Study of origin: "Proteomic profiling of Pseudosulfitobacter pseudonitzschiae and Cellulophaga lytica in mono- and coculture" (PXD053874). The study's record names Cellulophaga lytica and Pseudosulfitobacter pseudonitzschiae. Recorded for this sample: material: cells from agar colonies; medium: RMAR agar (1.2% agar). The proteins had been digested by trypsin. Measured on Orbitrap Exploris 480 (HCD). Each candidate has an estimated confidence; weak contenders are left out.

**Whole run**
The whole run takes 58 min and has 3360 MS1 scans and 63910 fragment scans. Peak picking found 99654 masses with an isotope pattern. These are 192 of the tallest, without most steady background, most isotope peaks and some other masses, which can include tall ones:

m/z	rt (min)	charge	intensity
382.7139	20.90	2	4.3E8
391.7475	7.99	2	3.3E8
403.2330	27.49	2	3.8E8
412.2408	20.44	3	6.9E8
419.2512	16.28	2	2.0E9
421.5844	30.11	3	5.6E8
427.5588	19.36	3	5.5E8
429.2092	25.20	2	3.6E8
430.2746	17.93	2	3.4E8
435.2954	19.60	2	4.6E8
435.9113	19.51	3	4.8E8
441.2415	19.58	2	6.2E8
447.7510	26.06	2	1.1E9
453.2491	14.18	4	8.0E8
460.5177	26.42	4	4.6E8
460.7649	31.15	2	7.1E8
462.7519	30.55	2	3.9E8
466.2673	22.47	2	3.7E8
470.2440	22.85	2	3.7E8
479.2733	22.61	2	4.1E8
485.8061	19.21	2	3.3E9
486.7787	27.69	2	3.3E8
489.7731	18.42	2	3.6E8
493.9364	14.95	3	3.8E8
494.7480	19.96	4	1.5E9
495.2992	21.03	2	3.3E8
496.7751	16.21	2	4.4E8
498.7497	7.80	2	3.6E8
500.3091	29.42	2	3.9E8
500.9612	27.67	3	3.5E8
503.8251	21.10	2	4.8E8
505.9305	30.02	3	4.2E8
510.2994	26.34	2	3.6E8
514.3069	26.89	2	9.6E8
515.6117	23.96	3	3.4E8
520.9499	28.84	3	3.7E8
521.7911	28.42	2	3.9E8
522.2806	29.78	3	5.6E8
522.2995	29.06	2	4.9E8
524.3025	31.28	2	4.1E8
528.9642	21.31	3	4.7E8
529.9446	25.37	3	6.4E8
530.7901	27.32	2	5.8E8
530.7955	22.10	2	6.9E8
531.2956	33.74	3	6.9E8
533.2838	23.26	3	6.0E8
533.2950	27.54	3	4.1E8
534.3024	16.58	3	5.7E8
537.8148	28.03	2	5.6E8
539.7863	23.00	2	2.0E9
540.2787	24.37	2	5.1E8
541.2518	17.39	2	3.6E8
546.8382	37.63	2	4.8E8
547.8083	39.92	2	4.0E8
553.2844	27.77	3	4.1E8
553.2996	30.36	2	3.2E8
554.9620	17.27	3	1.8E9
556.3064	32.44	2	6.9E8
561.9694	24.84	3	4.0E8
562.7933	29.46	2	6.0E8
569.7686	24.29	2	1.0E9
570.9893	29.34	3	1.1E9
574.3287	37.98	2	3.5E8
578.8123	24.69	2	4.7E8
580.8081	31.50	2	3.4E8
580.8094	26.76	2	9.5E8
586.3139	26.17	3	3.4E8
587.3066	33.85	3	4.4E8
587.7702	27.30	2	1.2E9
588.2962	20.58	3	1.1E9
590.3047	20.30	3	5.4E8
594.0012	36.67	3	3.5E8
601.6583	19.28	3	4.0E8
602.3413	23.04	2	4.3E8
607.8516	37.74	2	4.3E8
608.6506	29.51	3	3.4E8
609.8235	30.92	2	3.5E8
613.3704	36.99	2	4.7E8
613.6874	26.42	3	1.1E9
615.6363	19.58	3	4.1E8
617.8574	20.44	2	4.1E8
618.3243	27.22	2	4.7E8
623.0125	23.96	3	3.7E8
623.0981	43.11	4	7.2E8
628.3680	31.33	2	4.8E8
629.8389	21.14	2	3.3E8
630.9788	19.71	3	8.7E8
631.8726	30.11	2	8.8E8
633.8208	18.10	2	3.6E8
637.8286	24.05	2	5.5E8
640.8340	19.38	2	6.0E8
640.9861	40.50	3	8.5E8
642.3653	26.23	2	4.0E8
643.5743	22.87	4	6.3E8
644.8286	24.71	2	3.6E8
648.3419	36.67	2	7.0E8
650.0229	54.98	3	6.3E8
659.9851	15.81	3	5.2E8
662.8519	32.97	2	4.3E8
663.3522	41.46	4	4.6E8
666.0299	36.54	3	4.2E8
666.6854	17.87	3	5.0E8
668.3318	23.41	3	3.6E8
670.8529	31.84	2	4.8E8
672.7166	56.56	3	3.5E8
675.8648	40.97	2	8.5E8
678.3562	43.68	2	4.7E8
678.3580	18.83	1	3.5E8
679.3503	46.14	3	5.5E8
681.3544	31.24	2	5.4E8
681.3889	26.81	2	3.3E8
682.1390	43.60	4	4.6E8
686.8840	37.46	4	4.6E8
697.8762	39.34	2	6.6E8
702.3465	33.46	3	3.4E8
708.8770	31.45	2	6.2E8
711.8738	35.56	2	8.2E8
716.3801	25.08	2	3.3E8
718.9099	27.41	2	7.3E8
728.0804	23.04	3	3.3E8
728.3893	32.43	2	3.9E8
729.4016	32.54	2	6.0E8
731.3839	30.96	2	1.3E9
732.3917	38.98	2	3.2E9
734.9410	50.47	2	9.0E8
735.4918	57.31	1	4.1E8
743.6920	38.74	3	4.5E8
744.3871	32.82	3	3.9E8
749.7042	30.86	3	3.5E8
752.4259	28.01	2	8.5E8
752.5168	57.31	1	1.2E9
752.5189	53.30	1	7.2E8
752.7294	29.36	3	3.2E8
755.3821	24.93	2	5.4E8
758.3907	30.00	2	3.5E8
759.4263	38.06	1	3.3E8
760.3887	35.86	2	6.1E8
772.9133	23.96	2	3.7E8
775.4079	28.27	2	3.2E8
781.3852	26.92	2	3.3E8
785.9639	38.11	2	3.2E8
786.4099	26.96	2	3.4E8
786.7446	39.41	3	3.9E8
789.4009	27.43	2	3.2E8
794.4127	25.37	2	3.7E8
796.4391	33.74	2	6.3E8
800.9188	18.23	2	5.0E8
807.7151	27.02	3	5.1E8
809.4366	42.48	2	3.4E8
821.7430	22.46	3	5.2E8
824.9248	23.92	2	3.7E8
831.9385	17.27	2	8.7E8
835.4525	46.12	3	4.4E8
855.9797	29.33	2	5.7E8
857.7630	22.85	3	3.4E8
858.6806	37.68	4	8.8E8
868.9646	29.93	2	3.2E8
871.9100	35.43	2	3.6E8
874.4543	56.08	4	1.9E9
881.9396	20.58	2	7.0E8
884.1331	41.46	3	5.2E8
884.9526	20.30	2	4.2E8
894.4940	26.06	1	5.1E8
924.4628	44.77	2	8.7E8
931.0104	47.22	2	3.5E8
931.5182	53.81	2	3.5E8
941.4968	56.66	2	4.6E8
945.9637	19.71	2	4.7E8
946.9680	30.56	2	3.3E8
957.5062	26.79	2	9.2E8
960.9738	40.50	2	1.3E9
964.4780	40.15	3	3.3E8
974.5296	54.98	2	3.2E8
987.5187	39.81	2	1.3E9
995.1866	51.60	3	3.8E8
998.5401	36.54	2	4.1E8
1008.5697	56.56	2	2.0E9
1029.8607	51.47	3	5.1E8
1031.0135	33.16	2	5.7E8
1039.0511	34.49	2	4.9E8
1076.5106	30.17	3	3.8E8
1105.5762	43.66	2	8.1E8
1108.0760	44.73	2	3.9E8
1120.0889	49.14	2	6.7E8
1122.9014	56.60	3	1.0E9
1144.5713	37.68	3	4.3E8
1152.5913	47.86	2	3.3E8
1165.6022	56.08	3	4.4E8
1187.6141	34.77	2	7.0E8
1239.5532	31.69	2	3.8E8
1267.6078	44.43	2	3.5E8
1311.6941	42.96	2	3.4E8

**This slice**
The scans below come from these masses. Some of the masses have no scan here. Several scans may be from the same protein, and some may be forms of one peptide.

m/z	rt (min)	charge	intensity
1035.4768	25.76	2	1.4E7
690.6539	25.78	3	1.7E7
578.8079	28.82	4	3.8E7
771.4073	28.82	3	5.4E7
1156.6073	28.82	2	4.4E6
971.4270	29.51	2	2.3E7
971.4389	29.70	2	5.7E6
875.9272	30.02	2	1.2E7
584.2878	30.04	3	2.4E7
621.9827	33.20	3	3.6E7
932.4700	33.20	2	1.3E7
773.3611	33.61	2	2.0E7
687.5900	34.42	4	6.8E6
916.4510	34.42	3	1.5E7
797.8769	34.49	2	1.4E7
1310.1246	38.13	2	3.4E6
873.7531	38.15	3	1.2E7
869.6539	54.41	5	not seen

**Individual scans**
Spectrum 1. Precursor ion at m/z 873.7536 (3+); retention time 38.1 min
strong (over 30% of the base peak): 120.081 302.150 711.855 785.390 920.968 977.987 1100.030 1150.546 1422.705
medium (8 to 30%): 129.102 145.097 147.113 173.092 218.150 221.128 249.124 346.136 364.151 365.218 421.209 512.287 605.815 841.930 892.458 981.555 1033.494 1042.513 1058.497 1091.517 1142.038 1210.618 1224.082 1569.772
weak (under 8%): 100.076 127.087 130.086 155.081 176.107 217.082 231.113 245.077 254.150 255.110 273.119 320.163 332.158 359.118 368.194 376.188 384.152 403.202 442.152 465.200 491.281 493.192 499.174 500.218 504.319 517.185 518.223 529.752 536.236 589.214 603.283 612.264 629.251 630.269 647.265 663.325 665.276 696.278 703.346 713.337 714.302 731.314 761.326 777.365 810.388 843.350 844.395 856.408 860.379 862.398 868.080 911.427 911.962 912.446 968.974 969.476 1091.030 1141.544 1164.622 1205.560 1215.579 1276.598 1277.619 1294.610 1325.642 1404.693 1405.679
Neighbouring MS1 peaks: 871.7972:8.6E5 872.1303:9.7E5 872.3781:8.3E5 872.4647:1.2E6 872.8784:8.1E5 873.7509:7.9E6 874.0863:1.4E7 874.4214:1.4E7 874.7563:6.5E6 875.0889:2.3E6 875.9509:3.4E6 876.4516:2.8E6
Top hit: ATFTDENGTLFPDNDERAIFFAK
Assignment confidence: near certain
Peak labels: immonium F (120.081); y12 2+ (711.855); y12 (1422.705); y13 2+ (785.390); y16 2+ (920.968); y19 2+ (1100.030); y20 2+ (1150.546); b3-H2O (302.150); y17 2+ (977.987); y14 2+ (841.930); y18 2+ (1042.513); internal TF-CO (221.128); b2 (173.092); internal TF (249.124); y4 (512.287); y15 2+ (892.458); y2 (218.150); y3 (365.218); a2 (145.097); y1 (147.113); y13 (1569.772); y19-NH3 2+ (1091.517); y21 2+ (1224.082); y10 2+ (605.815); y1-H2O (129.102); y20-NH3 2+ (1142.038); y10 (1210.618); y8 (981.555); y18-H2O 2+ (1033.494); internal FTD (364.151); b4 (421.209); b5-H2O (518.223); y17-NH3 2+ (969.476); b6-H2O (647.265); b12-H2O (1276.598); internal TF-H2O (231.113); y21-NH3 2+ (1215.579); precursor-NH3 3+ (868.080); y8 2+ (491.281); b4-H2O (403.202); y1-NH3 (130.086); internal TD (217.082); y20-H2O 2+ (1141.544); b2-H2O (155.081); y11 2+ (663.325); y16-NH3 2+ (912.446); internal DE (245.077); y12-NH3 (1405.679); b5 (536.236); y12-NH3 2+ (703.346); internal TFTD (465.200); internal FTDE (493.192); y11 (1325.642); b6 (665.276); y16-H2O 2+ (911.962); y17-H2O 2+ (968.974); y12-H2O (1404.693); internal NGT (273.119); internal NGT-H2O (255.110); b3 (320.163); internal DEN (359.118)

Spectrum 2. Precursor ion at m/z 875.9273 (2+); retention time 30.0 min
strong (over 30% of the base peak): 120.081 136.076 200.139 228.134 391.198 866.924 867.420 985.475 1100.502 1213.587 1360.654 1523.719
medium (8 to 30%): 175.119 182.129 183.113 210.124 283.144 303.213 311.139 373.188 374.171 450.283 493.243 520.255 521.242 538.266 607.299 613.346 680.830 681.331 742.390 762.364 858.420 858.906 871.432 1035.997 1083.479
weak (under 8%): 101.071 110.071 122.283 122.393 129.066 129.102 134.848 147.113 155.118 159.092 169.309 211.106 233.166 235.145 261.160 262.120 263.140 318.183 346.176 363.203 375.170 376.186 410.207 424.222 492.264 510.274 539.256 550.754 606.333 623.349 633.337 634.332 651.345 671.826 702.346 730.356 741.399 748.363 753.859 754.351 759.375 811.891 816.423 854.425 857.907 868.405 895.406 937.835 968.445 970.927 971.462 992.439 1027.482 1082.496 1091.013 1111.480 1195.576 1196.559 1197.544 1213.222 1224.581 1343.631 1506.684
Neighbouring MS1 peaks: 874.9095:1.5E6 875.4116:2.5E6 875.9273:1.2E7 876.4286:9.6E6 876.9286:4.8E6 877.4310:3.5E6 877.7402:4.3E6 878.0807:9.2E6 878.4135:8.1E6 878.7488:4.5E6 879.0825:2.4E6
Top hit: QVYFIDNEEYFKR
Assignment confidence: near certain
Peak labels: y8 (1100.502); a2 (200.139); precursor-NH3 2+ (867.420); y9 (1213.587); y11 (1523.719); y10 (1360.654); b2 (228.134); precursor-H2O 2+ (866.924); immonium Y (136.076); y7 (985.475); immonium F (120.081); b3 (391.198); y1 (175.119); b3-NH3 (374.171); y11 2+ (762.364); b2-H2O (210.124); y5 (742.390); b3-H2O (373.188); b4-NH3 (521.242); y4 (613.346); internal YF-CO (283.144); internal YF (311.139); y10 2+ 13C (681.331); y8-NH3 (1083.479); b4 (538.266); y10 2+ (680.830); y7 2+ (493.243); y6 (871.432); y3 (450.283); y9 2+ (607.299); y2 (303.213); b4-H2O (520.255); y9-NH3 (1196.559); internal FI-CO (233.166); y7-NH3 (968.445); a1 (101.071); b6-H2O (748.363); b2-NH3 (211.106); y11-NH3 (1506.684); y8 2+ (550.754); a4 (510.274); y10-NH3 (1343.631); internal FID (376.186); y12 2+ (811.891); b8-NH3 (992.439); y8-H2O (1082.496); internal FI (261.160); b5-H2O (633.337); internal VY (263.140); internal VYF (410.207); b5 (651.345); internal VY-CO (235.145); internal YFI (424.222); y9-H2O (1195.576); y10-H2O 2+ (671.826); a3 (363.203)

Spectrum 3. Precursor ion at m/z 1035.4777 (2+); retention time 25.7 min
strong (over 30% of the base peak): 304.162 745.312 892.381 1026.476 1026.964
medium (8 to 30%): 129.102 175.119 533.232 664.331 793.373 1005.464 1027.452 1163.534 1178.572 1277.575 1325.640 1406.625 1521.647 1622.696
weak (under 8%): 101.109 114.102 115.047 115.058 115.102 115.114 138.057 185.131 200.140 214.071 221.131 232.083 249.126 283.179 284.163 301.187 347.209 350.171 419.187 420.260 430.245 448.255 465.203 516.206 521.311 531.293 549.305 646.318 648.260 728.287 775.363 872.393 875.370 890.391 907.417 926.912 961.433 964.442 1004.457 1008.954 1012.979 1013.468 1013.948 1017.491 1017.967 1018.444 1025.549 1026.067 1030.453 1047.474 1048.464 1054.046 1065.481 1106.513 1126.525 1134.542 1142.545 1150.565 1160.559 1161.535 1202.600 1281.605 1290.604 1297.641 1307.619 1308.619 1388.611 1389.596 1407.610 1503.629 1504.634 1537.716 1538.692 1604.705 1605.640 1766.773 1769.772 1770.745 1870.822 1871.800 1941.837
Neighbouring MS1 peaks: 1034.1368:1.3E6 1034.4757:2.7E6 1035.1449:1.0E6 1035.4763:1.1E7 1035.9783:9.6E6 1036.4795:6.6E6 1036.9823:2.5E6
Top hit: KATFTDENGTLFPDNDER
Assignment confidence: near certain
Peak labels: y6 (745.312); precursor-NH3 2+ (1026.964); y7 (892.381); precursor-H2O 2+ (1026.476); y2 (304.162); b12 (1325.640); y4 (533.232); y10 (1163.534); y8 (1005.464); b6 (664.331); y12 (1406.625); y11 (1277.575); b11 (1178.572); y13 (1521.647); y14 (1622.696); y1 (175.119); b7 (793.373); y9 (1106.513); b8 (907.417); b4 (448.255); b10 (1065.481); y15 (1769.772); b12-NH3 (1308.619); b3 (301.187); y6-NH3 (728.287); b12-H2O (1307.619); b5 (549.305); b14 (1537.716); b11-H2O (1160.559); b2 (200.140); b5-H2O (531.293); y5 (648.260); a4 (420.260); b11-NH3 (1161.535); b9 (964.442); y16 (1870.822); a12 (1297.641); y3 (419.187); b4-H2O (430.245); y17 (1941.837); b10-H2O (1047.474); b6-H2O (646.318); b8-NH3 (890.391); y12-H2O (1388.611); a5 (521.311); b7-H2O (775.363); a1 (101.109); y12-NH3 (1389.596); b10-NH3 (1048.464); internal TF (249.126); internal TF-CO (221.131); b3-NH3 (284.163); y16-H2O 2+ (926.912); y13-NH3 (1504.634); y13-H2O (1503.629); internal TFT (350.171); b3-H2O (283.179); y4-NH3 (516.206)

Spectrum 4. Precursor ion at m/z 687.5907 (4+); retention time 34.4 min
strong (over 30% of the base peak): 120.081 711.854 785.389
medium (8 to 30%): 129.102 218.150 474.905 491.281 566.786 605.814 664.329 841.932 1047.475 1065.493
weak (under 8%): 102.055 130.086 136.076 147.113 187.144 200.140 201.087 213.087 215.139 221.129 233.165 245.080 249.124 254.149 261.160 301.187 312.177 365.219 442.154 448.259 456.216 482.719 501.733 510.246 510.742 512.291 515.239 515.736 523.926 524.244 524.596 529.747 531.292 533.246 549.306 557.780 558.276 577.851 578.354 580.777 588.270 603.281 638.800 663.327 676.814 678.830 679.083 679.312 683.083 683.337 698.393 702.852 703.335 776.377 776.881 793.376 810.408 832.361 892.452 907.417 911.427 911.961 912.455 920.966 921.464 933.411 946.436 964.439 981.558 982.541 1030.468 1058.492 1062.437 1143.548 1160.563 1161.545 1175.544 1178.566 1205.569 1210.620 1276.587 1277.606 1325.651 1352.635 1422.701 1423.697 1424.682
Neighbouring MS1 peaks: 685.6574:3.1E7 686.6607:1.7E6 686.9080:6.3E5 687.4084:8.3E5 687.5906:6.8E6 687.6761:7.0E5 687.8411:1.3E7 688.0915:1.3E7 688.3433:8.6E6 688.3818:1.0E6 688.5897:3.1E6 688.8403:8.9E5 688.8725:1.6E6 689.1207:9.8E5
Compared with scan 1, this peptide measures about 128.09 Da heavier. Shared peaks include scan 1's y8, y8 2+, y10, y10 2+, y13 2+, y14 2+, y15 2+ and y16 2+. Moved by the same mass: scan 1's b2 to 301.187 (b3 here), b3 to 448.259 (b4 here), b4 to 549.306 (b5 here), b5 to 664.329 (b6 here), b6 to 793.376 (b7 here).
Top hit: KATFTDENGTLFPDNDERAIFFAK
Assignment confidence: near certain
Peak labels: b13 2+ (711.854); y13 2+ (785.389); immonium F (120.081); y14 2+ (841.932); y1-H2O (129.102); y12 3+ (474.905); y10 2+ (605.814); y8 2+ (491.281); b10-H2O (1047.475); b6 (664.329); b10 (1065.493); y2 (218.150); b7 (793.376); b12 2+ (663.327); y1 (147.113); b11 (1178.566); b10-H2O 2+ (524.244); b9 (964.439); y3 (365.219); y4 (512.291); b13-NH3 2+ (703.335); y13 3+ (523.926); b13 13C (1423.697); b13 (1422.701); internal PDND (442.154); internal LF-CO (233.165); b11-NH3 (1161.545); b4 (448.259); b2 (200.140); y1-NH3 (130.086); y15 2+ (892.452); y8 (981.558); y16 2+ 13C (921.464); b9 2+ (482.719); y16-NH3 2+ (912.455); precursor-NH3 4+ (683.337); b11-H2O (1160.563); b11-H2O 2+ (580.777); b5 (549.306); internal TL-CO (187.144); b8 (907.417); immonium E (102.055); y13-NH3 2+ (776.881); b12 (1325.651); b9-H2O (946.436); b3 (301.187); internal TL (215.139); internal TF-CO (221.129); y16 2+ (920.966); b5-H2O (531.292); precursor-H2O 4+ (683.083); y13-H2O 2+ (776.377); b10 2+ (533.246); internal TF (249.124); internal LF (261.160); y10 (1210.620); y16-H2O 2+ (911.961); internal PD (213.087); b13-H2O 2+ (702.852)

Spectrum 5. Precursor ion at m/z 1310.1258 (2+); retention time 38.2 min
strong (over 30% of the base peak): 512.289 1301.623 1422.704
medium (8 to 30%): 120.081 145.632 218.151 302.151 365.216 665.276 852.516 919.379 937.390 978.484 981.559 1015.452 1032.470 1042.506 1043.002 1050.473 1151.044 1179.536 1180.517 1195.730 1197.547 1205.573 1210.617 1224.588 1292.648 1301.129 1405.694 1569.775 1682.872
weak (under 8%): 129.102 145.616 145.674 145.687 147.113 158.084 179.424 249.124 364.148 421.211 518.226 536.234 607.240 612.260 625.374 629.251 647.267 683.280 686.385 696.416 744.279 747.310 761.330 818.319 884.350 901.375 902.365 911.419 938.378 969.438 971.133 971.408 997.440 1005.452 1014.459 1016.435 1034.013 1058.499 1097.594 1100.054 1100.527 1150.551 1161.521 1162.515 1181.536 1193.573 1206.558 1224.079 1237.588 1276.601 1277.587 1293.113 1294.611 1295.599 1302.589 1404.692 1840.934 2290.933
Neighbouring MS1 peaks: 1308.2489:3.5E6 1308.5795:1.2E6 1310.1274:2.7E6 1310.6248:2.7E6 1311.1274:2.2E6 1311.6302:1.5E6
The same neutral mass as scan 1, at another charge and at about the same time. Recurring here: scan 1's y4, y8, y10, y12, y13, y18 2+, y20 2+ and y21 2+.
Top hit: ATFTDENGTLFPDNDERAIFFAK
Assignment confidence: near certain
Peak labels: y12 (1422.704); precursor-NH3 2+ (1301.623); y4 (512.289); y13 (1569.775); y8 (981.559); y10 (1210.617); y18 2+ 13C (1043.002); b10-H2O (1032.470); y3 (365.216); b9-H2O (919.379); immonium F (120.081); y18 2+ (1042.506); b11-H2O (1179.536); y21 2+ 13C (1224.588); precursor-H2O 2+ (1301.129); y2 (218.151); y20 2+ 13C (1151.044); b10 (1050.473); y14 (1682.872); b9 (937.390); y12-NH3 (1405.694); b11 (1197.547); b3-H2O (302.151); b6 (665.276); y7 (852.516); b11-NH3 (1180.517); y1-H2O (129.102); y21 2+ (1224.079); y1 (147.113); y16 (1840.934); y12-H2O (1404.692); b12 (1294.611); b12-NH3 (1277.587); y20 2+ (1150.551); b6-H2O (647.267); b12-H2O (1276.601); b8-H2O (818.319); y5 (625.374); b5 (536.234); b5-H2O (518.226); b4 (421.211); y18-NH3 2+ (1034.013); y6 (696.416); internal TF (249.124)

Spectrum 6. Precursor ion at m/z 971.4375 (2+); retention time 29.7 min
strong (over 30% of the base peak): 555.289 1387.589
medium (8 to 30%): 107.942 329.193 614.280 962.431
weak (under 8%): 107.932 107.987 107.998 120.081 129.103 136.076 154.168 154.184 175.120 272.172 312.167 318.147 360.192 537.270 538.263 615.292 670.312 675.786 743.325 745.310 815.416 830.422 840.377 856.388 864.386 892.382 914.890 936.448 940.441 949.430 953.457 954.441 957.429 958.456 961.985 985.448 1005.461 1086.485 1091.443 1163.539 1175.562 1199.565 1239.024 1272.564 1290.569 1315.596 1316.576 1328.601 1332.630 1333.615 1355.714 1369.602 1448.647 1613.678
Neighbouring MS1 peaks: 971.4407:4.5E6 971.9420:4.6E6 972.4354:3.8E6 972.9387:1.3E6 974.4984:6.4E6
Against scan 3, the neutral mass is about 128.08 Da lighter. Recurring here: scan 3's y1, y6, y7, y8 and y10.
Top hit: ATFTDENGTLFPDNDER
Assignment confidence: very likely
Peak labels: precursor-H2O 2+ (962.431); y6 (745.310); y7 (892.382); y1 (175.120); immonium F (120.081); y10 (1163.539); y8 (1005.461)

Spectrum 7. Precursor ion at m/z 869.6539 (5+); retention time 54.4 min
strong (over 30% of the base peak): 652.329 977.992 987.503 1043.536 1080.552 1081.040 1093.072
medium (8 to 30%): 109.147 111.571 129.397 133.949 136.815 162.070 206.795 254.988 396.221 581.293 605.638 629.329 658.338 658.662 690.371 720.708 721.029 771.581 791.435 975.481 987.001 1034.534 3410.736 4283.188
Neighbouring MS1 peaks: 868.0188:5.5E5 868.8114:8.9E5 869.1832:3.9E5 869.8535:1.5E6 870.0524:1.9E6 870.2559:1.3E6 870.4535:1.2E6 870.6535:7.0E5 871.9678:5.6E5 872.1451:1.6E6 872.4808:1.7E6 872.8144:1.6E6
Top hit: KLNWSPDIIHVHGWMASLVPLYLKEFYADEPLFAESK
Assignment confidence: toss-up
Peak labels: y18 2+ (1080.552); b17-H2O 2+ (977.992); b18 2+ (1043.536); b17 2+ 13C (987.503); b19 2+ (1093.072); b18-H2O 2+ (1034.534); y7 (791.435); b17 2+ (987.001); y18 3+ (720.708); y5 (581.293); y7 2+ (396.221); b17 3+ (658.338); y16 2+ (975.481); b5 (629.329); b15 3+ (605.638)

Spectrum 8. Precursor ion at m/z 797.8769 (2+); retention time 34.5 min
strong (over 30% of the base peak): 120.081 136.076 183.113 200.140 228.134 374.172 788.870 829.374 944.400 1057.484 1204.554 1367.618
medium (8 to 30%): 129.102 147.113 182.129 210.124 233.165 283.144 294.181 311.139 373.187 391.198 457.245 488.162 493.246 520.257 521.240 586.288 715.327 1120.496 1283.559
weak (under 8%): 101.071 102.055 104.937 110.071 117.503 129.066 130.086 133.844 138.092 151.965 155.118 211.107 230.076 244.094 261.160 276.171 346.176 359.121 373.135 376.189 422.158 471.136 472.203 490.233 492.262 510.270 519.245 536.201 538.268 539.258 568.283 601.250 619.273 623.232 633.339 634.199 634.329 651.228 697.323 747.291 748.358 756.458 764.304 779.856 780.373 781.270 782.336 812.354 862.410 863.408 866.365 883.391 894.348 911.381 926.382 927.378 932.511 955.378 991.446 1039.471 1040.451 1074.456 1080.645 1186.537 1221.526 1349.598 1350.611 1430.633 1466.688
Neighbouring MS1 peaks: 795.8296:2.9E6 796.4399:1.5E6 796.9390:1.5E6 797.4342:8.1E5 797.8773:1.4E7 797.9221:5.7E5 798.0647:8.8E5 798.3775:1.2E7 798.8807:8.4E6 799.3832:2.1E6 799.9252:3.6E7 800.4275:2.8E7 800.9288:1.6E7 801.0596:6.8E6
Against scan 2, this peptide measures about 156.10 Da lighter. Shared peaks include scan 2's b2, b3 and b4. Shifted by that mass: scan 2's y2 to 147.113 (y1 here), y3 to 294.181 (y2 here), y4 to 457.245 (y3 here), y5 to 586.288 (y4 here), y6 to 715.327 (y5 here).
Top hit: QVYFIDNEEYFK
Assignment confidence: near certain
Peak labels: a2 (200.140); y10 (1367.618); y7 (944.400); y8 (1057.484); immonium Y (136.076); y9 (1204.554); immonium F (120.081); precursor-H2O 2+ (788.870); b2 (228.134); b3-NH3 (374.172); y6 (829.374); b2-H2O (210.124); y3 (457.245); b3 (391.198); y2 (294.181); internal YF-CO (283.144); y4 (586.288); y1-H2O (129.102); b3-H2O (373.187); b9-H2O (1120.496); y1 (147.113); b4-NH3 (521.240); internal YF (311.139); b4-H2O (520.257); internal DNEE (488.162); b10-H2O (1283.559); y5 (715.327); internal FI-CO (233.165); a1 (101.071); b2-NH3 (211.107); y1-NH3 (130.086); y7-NH3 (927.378); b8-H2O (991.446); b5-H2O (633.339); b4 (538.268); y11 (1466.688); internal DNE (359.121); y7-H2O (926.382); y8-NH3 (1040.451); y4-H2O (568.283); y5-H2O (697.323); internal NEE (373.135); internal FI (261.160); y6-NH3 (812.354); b11-H2O (1430.633); immonium E (102.055); internal NEEY (536.201); a4 (510.270); y8-H2O (1039.471); b5-NH3 (634.329); internal NE (244.094); internal FID (376.189); y2-H2O (276.171); internal EEY (422.158); b7-H2O 13C (863.408); internal IDNE (472.203); y9-H2O (1186.537); internal FIDN (490.233); b7-H2O (862.410); y10-H2O (1349.598); internal DN (230.076)

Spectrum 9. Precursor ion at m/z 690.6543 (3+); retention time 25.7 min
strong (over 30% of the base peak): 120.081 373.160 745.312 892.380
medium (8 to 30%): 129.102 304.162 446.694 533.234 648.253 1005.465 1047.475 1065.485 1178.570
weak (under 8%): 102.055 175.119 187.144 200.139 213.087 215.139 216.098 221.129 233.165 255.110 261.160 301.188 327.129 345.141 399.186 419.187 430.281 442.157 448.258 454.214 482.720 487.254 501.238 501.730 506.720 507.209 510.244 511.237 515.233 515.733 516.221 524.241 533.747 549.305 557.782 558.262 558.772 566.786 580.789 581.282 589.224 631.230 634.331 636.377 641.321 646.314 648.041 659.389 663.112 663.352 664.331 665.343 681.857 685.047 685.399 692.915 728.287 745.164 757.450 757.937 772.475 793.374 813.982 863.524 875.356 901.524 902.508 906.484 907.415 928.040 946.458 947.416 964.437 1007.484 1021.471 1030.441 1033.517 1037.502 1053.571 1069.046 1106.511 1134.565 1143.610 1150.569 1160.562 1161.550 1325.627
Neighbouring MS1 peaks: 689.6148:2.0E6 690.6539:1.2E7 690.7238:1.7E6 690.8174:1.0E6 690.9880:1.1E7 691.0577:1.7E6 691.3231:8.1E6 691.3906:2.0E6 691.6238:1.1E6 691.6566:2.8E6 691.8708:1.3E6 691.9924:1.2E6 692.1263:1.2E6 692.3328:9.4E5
Same neutral mass as scan 3, at another charge and at about the same time. The peaks in common include that scan's y2, y3, y4, y5, y6, y7, y8 and y9.
Top hit: KATFTDENGTLFPDNDER
Assignment confidence: near certain
Peak labels: y6 (745.312); immonium F (120.081); y6 2+ (373.160); y7 (892.380); b10-H2O (1047.475); y2 (304.162); y4 (533.234); b10 (1065.485); b11 (1178.570); y5 (648.253); y8 (1005.465); y7 2+ (446.694); b10-H2O 2+ (524.241); b9 (964.437); b7 (793.374); y1 (175.119); b11-H2O (1160.562); internal PDND (442.157); b6 (664.331); b11-NH3 (1161.550); y6-NH3 (728.287); b2 (200.139); internal PD (213.087); b8 (907.415); internal LF-CO (233.165); b9 2+ (482.720); b4 (448.258); internal TL-CO (187.144); internal TL (215.139); b12 (1325.627); a11 (1150.569); b5 (549.305); internal PDN (327.129); y9 (1106.511); immonium E (102.055); b6-H2O (646.314); y5-NH3 (631.230); b3 (301.188); y7-NH3 (875.356); b9-NH3 (947.416); b11-H2O 2+ (580.789); internal LF (261.160); y3 (419.187); b8 2+ (454.214)

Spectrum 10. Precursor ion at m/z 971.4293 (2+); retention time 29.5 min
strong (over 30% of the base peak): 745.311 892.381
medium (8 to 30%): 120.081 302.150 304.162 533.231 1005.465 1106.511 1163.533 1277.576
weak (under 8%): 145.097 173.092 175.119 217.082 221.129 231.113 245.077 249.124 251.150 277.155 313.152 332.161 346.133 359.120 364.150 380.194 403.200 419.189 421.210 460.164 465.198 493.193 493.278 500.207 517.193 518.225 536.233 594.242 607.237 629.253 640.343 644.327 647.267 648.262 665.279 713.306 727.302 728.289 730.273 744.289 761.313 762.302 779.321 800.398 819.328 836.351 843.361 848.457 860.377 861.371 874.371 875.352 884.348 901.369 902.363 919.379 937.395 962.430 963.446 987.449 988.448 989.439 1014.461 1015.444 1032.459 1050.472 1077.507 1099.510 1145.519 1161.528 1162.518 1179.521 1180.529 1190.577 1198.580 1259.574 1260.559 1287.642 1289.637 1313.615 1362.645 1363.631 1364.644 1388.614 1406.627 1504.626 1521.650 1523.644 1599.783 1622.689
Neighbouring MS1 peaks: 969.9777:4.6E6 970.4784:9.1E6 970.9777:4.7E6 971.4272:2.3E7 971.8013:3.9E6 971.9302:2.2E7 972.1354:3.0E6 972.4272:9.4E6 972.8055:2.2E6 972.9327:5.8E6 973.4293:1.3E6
Same precursor as scan 6 and at about the same time. Shared peaks include scan 6's y1, y6, y7, y8 and y10.
Top hit: ATFTDENGTLFPDNDER
Assignment confidence: near certain
Peak labels: y6 (745.311); y7 (892.381); y10 (1163.533); y8 (1005.465); immonium F (120.081); y2 (304.162); y11 (1277.576); y4 (533.231); b3-H2O (302.150); y9 (1106.511); y12 (1406.627); y13 (1521.650); y5 (648.262); y1 (175.119); b5-H2O (518.225); internal TF (249.124); b10-H2O (1032.459); b6-H2O (647.267); b9-H2O (919.379); b4 (421.210); y6-NH3 (728.289); y14 (1622.689); b11-H2O 13C (1180.529); b2 (173.092); y7-NH3 (875.352); b6 (665.279); b5 (536.233); internal FTD (364.150); b4-H2O (403.200); y11-NH3 (1260.559); internal TF-CO (221.129); y7-H2O (874.371); b11-H2O (1179.521); b8 (836.351); y3 (419.189); y10-H2O (1145.519); y13-NH3 (1504.626); internal TDEN (460.164); b7 (779.321); b9 (937.395); y12-H2O (1388.614); y6-H2O (727.302); y8-H2O 13C (988.448); b10 (1050.472); internal TFTD (465.198); a2 (145.097); internal FTDE (493.193); internal DEN (359.120); internal TF-H2O (231.113); internal DE (245.077); y8-H2O (987.449); precursor-H2O 2+ (962.430); internal TD (217.082); b7-NH3 (762.302); y11-H2O (1259.574)

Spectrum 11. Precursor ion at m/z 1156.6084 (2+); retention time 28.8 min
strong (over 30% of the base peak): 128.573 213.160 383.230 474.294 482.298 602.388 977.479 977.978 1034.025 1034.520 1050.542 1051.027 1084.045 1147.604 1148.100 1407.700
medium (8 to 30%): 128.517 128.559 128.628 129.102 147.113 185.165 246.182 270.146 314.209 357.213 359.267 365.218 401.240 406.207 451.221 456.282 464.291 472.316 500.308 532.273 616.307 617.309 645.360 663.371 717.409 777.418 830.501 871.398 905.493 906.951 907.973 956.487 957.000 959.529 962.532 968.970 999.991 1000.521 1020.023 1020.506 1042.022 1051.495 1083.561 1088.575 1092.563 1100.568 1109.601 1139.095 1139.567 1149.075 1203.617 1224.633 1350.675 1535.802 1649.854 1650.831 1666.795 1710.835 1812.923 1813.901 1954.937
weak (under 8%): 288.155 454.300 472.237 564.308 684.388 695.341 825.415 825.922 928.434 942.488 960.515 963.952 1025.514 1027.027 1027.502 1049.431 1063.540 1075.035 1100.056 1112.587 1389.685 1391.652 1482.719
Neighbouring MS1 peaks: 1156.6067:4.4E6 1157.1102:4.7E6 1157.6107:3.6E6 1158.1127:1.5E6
Top hit: IVTSVYNKGFDEELDKDIVK
Assignment confidence: near certain
Peak labels: precursor-NH3 2+ (1148.100); b17 2+ 13C (977.978); y12 (1407.700); b17 2+ (977.479); y5 (602.388); b18 2+ 13C (1034.520); y18 2+ (1050.542); b4-H2O (383.230); b5-H2O (482.298); precursor-H2O 2+ (1147.604); y4 (474.294); b2 (213.160); b18 2+ (1034.025); y9 (1088.575); y15 2+ (906.951); y3 (359.267); b11 (1224.633); b19 2+ (1083.561); y14 (1649.854); a2 (185.165); y13 (1535.802); b5 (500.308); y15 (1812.923); b4 (401.240); internal VTS-H2O (270.146); y10 (1203.617); y6 (717.409); y17 2+ (999.991); y1-H2O (129.102); b15 (1710.835); b17-NH3 2+ (968.970); b10 (1109.601); b10-NH3 (1092.563); b8 (905.493); y2 (246.182); y7 (830.501); y18-NH3 2+ (1042.022); b9 (962.532); b3 (314.209); y11 (1350.675); a5 (472.316); internal YNK (406.207); b7 (777.418); b6-H2O (645.360); internal TSVY (451.221); y8 (959.529); y16 2+ (956.487); y1 (147.113); b6 (663.371); internal LDK (357.213); y4-H2O (456.282); y14 2+ 13C (825.922); b13 (1482.719); b19-NH3 2+ (1075.035); y12-H2O 2+ (695.341); y19 2+ (1100.056); b18-NH3 2+ (1025.514); y12-H2O (1389.685); y14 2+ (825.415); internal VTS (288.155)

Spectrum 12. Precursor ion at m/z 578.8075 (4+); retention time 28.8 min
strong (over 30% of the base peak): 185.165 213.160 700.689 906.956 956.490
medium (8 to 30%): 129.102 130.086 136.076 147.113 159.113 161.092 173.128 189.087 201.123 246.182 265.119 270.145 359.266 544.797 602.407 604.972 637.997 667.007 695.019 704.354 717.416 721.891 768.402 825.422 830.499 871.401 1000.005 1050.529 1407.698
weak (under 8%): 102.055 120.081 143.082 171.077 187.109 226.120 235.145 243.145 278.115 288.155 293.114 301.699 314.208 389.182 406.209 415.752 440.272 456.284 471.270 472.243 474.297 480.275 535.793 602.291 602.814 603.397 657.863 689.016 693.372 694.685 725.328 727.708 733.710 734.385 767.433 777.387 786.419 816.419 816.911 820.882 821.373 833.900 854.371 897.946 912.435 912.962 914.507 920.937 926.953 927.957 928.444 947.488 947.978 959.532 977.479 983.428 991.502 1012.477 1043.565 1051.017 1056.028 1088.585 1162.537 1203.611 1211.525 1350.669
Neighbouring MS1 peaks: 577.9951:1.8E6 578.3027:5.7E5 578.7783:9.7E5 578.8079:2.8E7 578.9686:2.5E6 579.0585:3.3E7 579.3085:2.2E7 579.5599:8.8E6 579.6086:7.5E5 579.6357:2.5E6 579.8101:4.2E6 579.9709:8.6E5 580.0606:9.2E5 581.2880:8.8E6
The same neutral mass as scan 11, at another charge and at about the same time. The peaks in common include scan 11's y10, y11, y12, y14 2+, y15 2+, y16 2+, y17 2+ and y18 2+.
Top hit: IVTSVYNKGFDEELDKDIVK
Assignment confidence: near certain
Peak labels: a2 (185.165); y18 3+ (700.689); y15 2+ (906.956); b2 (213.160); y16 2+ (956.490); y17 2+ (1000.005); y14 2+ (825.422); y1 (147.113); immonium Y (136.076); internal TS (189.087); y1-H2O (129.102); internal VTS-H2O (270.145); y12 2+ (704.354); y6 (717.416); internal TS-CO (161.092); y17 3+ (667.007); y7 (830.499); y13 2+ (768.402); y16 3+ (637.997); internal VT-CO (173.128); y1-NH3 (130.086); y12 (1407.698); internal VT (201.123); y15 3+ (604.972); internal SV-CO (159.113); y2 (246.182); y3 (359.266); y18 2+ (1050.529); y9 2+ (544.797); y19 3+ (733.710); y15-H2O 2+ (897.946); y4 (474.297); y7 2+ (415.752); y8 2+ (480.275); immonium E (102.055); y9 (1088.585); internal VTS (288.155); internal NK (243.145); y10 (1203.611); immonium F (120.081); internal TS-H2O (171.077); y8-H2O 2+ (471.270); y17-NH3 2+ (991.502); y9-H2O 2+ (535.793); y14-NH3 2+ (816.911); internal YN (278.115); y5 2+ (301.699); b17 2+ (977.479); y16-H2O 2+ (947.488); internal YNK (406.209); internal SV (187.109); y11 (1350.669); internal LDKD (472.243); y4-H2O (456.284); b3 (314.208); y16-NH3 2+ (947.978); y14-H2O 2+ (816.419)

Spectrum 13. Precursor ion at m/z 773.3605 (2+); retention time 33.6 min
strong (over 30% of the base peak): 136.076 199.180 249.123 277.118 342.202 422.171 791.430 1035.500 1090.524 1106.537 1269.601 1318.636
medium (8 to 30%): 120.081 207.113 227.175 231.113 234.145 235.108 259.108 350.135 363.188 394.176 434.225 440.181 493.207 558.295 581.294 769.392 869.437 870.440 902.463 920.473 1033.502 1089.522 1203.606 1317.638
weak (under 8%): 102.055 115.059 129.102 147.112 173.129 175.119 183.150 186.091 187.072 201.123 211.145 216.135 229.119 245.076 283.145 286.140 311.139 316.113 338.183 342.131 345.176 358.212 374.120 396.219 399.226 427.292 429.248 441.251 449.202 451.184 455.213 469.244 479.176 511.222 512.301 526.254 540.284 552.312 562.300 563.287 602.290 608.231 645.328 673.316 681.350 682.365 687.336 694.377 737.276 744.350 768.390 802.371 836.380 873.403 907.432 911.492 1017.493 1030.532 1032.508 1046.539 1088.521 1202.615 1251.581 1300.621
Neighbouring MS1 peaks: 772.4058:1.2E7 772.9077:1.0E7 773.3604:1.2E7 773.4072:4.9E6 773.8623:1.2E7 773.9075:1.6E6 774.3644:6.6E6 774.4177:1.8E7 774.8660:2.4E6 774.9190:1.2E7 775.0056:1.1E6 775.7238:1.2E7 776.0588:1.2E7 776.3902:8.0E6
Top hit: EFYADEPLFAESK
Assignment confidence: near certain
Peak labels: y7 (791.430); immonium Y (136.076); a2 (249.123); y9 (1035.500); y10 (1106.537); b2 (277.118); y11 (1269.601); b3-H2O (422.171); y8 (920.473); y4 (434.225); y5 (581.294); internal YAD (350.135); y2 (234.145); b2-H2O (259.108); y8-H2O (902.463); internal YA-CO (207.113); y3 (363.188); immonium F (120.081); b3 (440.181); internal YA (235.108); internal PLFAE (558.295); b4-H2O (493.207); b5-H2O (608.231); internal YADE (479.176); y3-H2O (345.176); internal DE (245.076); y6 (694.377); internal FY-CO (283.145); y9-H2O (1017.493); internal PLF (358.212); internal ADE (316.113); internal PLFAES (645.328); internal PLFA (429.248); y10-H2O (1088.521); y1 (147.112); y1-H2O (129.102); a1 (102.055); internal PL (211.145); y7 2+ (396.219); internal AD (187.072); internal DEP (342.131); internal FY (311.139); internal DEPL (455.213); y5-H2O (563.287); y11-H2O (1251.581); b4 (511.222); b6-H2O (737.276); internal PL-CO (183.150); y2-H2O (216.135)
Further peaks fit a co-eluting peptide: LIDLGYTSETIYR, 2+, precursor 772.40. Ions: y1 (175.119); b2 (227.175); y2 (338.183); b3 (342.202); y4 (552.312); y6 (768.390); y7 (869.437); y9 (1089.522); y11 (1317.638)

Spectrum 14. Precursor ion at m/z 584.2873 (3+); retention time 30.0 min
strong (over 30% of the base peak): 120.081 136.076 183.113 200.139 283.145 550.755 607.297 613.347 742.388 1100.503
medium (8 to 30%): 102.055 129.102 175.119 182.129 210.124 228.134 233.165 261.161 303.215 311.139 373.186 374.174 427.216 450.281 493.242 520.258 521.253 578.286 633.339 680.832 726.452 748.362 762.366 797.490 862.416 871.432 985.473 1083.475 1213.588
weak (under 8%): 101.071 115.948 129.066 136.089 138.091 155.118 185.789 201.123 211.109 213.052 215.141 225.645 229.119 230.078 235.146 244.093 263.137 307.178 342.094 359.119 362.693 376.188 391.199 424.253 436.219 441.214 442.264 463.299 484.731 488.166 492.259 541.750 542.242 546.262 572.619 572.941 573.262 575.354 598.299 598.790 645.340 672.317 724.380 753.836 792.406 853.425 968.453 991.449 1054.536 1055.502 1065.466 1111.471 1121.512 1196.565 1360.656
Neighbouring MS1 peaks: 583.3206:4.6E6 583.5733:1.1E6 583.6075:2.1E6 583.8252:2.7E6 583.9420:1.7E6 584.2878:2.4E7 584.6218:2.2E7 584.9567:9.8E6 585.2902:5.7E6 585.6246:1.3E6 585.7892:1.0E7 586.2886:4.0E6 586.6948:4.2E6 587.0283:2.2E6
Same neutral mass as scan 2, at another charge and at about the same time. The peaks in common include that scan's y7 2+, y8, y8 2+, y9, y9 2+, y10, y10 2+ and y11 2+.
Top hit: QVYFIDNEEYFKR
Assignment confidence: near certain
Peak labels: immonium Y (136.076); immonium F (120.081); y8 (1100.503); y9 2+ (607.297); a2 (200.139); y4 (613.347); internal YF-CO (283.145); y5 (742.388); y8 2+ (550.755); y10 2+ (680.832); internal YF (311.139); internal FI-CO (233.165); b4-H2O (520.258); y7 2+ (493.242); y7 (985.473); y3 (450.281); y6 (871.432); y9 (1213.588); precursor-H2O 3+ (578.286); y1 (175.119); immonium E (102.055); y11 2+ (762.366); b2-H2O (210.124); b6-H2O (748.362); b2 (228.134); y8-NH3 (1083.475); b3-H2O (373.186); b3-NH3 (374.174); b5-H2O (633.339); b7-H2O (862.416); internal FI (261.161); y2 (303.215); y6-H2O 2+ (427.216); y4 2+ (307.178); y8-NH3 2+ (542.242); internal FID (376.188); y10-NH3 2+ (672.317); y7-NH3 (968.453); internal DN (230.078); internal ID (229.119); internal ID-CO (201.123); a1 (101.071); y5-H2O 2+ (362.693); y5-H2O (724.380); y9-NH3 2+ (598.790); b2-NH3 (211.109); b3 (391.199); y10 (1360.656); internal NE (244.093); y9-NH3 (1196.565); b8-H2O (991.449); y6-H2O (853.425); y7-NH3 2+ (484.731); internal VY-CO (235.146); y3 2+ (225.645); y6 2+ (436.219); internal VY (263.137); internal DNEE (488.166); y8-H2O 2+ (541.750); internal DNE (359.119)

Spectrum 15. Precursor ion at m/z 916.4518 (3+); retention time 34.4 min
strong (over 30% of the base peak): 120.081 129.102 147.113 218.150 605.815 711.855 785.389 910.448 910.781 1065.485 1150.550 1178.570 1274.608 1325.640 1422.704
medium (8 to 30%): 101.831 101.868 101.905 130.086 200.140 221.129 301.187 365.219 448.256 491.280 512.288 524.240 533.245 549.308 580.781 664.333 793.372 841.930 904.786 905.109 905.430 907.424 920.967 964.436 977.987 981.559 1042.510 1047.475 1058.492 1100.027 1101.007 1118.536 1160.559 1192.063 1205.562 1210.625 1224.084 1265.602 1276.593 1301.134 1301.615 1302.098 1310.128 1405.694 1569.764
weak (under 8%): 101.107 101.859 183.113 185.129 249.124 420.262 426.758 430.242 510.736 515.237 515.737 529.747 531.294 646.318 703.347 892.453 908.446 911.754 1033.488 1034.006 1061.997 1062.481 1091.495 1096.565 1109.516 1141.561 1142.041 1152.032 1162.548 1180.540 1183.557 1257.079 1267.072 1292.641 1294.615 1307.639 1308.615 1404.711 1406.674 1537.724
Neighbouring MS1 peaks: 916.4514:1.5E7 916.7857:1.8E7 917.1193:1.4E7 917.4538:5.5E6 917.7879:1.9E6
Same neutral mass as scan 4, in a different charge state and at about the same time. Shared peaks include scan 4's y8, y8 2+, y10, y10 2+, y13 2+, y14 2+, y15 2+ and y16 2+.
Top hit: KATFTDENGTLFPDNDERAIFFAK
Assignment confidence: near certain
Peak labels: y1-H2O (129.102); b13 2+ (711.855); b13 (1422.704); immonium F (120.081); precursor-NH3 3+ (910.781); b11 (1178.570); y1 (147.113); y20 2+ (1150.550); y13 2+ (785.389); y2 (218.150); y10 2+ (605.815); y22 2+ (1274.608); b12 (1325.640); precursor-H2O 3+ (910.448); b10 (1065.485); y23 2+ (1310.128); y8 2+ (491.280); b2 (200.140); y4 (512.288); y3 (365.219); y23-NH3 2+ (1301.615); y18 2+ (1042.510); y19 2+ (1100.027); b6 (664.333); b21 2+ (1192.063); b10-H2O (1047.475); b20 2+ (1118.536); y1-NH3 (130.086); y17 2+ (977.987); y21 2+ (1224.084); b22 2+ (1265.602); b10-H2O 2+ (524.240); y16 2+ (920.967); b23 2+ (1301.134); y13 (1569.764); b4 (448.256); b11-H2O (1160.559); y8 (981.559); b3 (301.187); y14 2+ (841.930); b8 (907.424); y12-NH3 (1405.694); y10 (1210.625); b7 (793.372); b11-H2O 2+ (580.781); b5 (549.308); b10 2+ (533.245); internal TF-CO (221.129); b9 (964.436); b19 2+ (1061.997); internal TF (249.124); b12-NH3 (1308.615); a1 (101.107); b21-NH3 2+ (1183.557); b5-H2O (531.294); y15 2+ (892.453); y19-NH3 2+ (1091.495); y20-NH3 2+ (1142.041); b12-H2O (1307.639); a4 (420.262); y18-NH3 2+ (1034.006); b22-NH3 2+ (1257.079); b6-H2O (646.318); internal AI (185.129); b14 (1537.724); y3 2+ (183.113); b4-H2O (430.242); y7 2+ (426.758); y12-H2O (1404.711); b20-H2O 2+ (1109.516)

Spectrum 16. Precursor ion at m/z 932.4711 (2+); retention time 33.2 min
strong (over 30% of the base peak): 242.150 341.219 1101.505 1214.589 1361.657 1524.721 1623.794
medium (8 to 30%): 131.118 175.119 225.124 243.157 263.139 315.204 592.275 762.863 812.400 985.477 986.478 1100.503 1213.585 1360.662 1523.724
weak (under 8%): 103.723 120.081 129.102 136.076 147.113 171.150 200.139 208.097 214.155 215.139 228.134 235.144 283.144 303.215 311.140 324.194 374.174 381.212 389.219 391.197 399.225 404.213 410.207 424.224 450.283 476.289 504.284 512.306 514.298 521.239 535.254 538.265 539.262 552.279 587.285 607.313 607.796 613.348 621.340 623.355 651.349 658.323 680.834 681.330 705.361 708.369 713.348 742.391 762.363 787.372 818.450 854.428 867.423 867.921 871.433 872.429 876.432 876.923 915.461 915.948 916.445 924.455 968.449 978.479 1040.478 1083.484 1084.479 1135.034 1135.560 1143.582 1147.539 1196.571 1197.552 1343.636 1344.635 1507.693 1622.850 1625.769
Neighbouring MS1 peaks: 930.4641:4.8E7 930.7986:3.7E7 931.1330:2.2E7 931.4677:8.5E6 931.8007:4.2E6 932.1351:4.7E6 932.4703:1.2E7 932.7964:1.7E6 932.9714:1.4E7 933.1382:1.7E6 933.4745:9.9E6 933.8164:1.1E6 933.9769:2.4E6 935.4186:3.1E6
Relative to scan 14, this peptide measures about 113.09 Da heavier. Shared peaks include scan 14's y5, y6, y7, y8, y9, y10, y10 2+ and y11 2+. Shifted by that mass: that scan's b2 to 341.219 (b3 here), b3 to 504.284 (b4 here).
Top hit: IQVYFIDNEEYFKR
Assignment confidence: near certain
Peak labels: b2 (242.150); b3 (341.219); y8 (1100.503); y9 (1213.585); y10 (1360.662); y1 (175.119); y7 (985.477); b2-NH3 (225.124); y11 (1523.724); immonium Y (136.076); y5 (742.391); y13-NH3 2+ 13C (867.921); internal VYF (410.207); y4 (613.348); y3 (450.283); b4 (504.284); y13-NH3 2+ (867.423); b5 (651.349); immonium F (120.081); internal QVY (391.197); y8-NH3 13C (1084.479); internal QVYF (538.265); y8-NH3 (1083.484); a4 (476.289); y10-NH3 13C (1344.635); b3-NH3 (324.194); a2 (214.155); y2 (303.215); y9-NH3 (1196.571); y6 (871.433); y7-NH3 (968.449); y11 2+ (762.363); y10-NH3 (1343.636); y10 2+ (680.834); a5 (623.355); internal YFI (424.224)

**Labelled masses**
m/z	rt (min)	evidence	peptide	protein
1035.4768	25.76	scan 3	KATFTDENGTLFPDNDER	starch synthase (F0RES4)
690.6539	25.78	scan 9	KATFTDENGTLFPDNDER	starch synthase (F0RES4)
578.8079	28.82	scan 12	IVTSVYNKGFDEELDKDIVK	starch synthase (F0RES4)
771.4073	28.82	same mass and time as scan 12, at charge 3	IVTSVYNKGFDEELDKDIVK	starch synthase (F0RES4)
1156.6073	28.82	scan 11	IVTSVYNKGFDEELDKDIVK	starch synthase (F0RES4)
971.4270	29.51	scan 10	ATFTDENGTLFPDNDER	starch synthase (F0RES4)
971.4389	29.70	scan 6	ATFTDENGTLFPDNDER	starch synthase (F0RES4)
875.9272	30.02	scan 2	QVYFIDNEEYFKR	starch synthase (F0RES4)
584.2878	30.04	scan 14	QVYFIDNEEYFKR	starch synthase (F0RES4)
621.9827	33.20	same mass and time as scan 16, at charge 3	IQVYFIDNEEYFKR	starch synthase (F0RES4)
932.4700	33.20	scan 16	IQVYFIDNEEYFKR	starch synthase (F0RES4)
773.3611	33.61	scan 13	EFYADEPLFAESK	starch synthase (F0RES4)
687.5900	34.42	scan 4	KATFTDENGTLFPDNDERAIFFAK	starch synthase (F0RES4)
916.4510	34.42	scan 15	KATFTDENGTLFPDNDERAIFFAK	starch synthase (F0RES4)
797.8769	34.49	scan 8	QVYFIDNEEYFK	starch synthase (F0RES4)
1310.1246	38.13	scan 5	ATFTDENGTLFPDNDERAIFFAK	starch synthase (F0RES4)
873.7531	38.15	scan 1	ATFTDENGTLFPDNDERAIFFAK	starch synthase (F0RES4)
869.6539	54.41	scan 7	KLNWSPDIIHVHGWMASLVPLYLKEFYADEPLFAESK (uncertain)	starch synthase (F0RES4), if the peptide is right

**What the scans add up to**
- Scans 1, 2, 3, 4, 5, 6, 8, 9, 10, 11, 12, 13, 14, 15 and 16: 9 peptides of starch synthase (Celly_1050, F0RES4). These scans cover residues 89-126 and 158-190 of its 269 residues. Scan 7 may belong here too.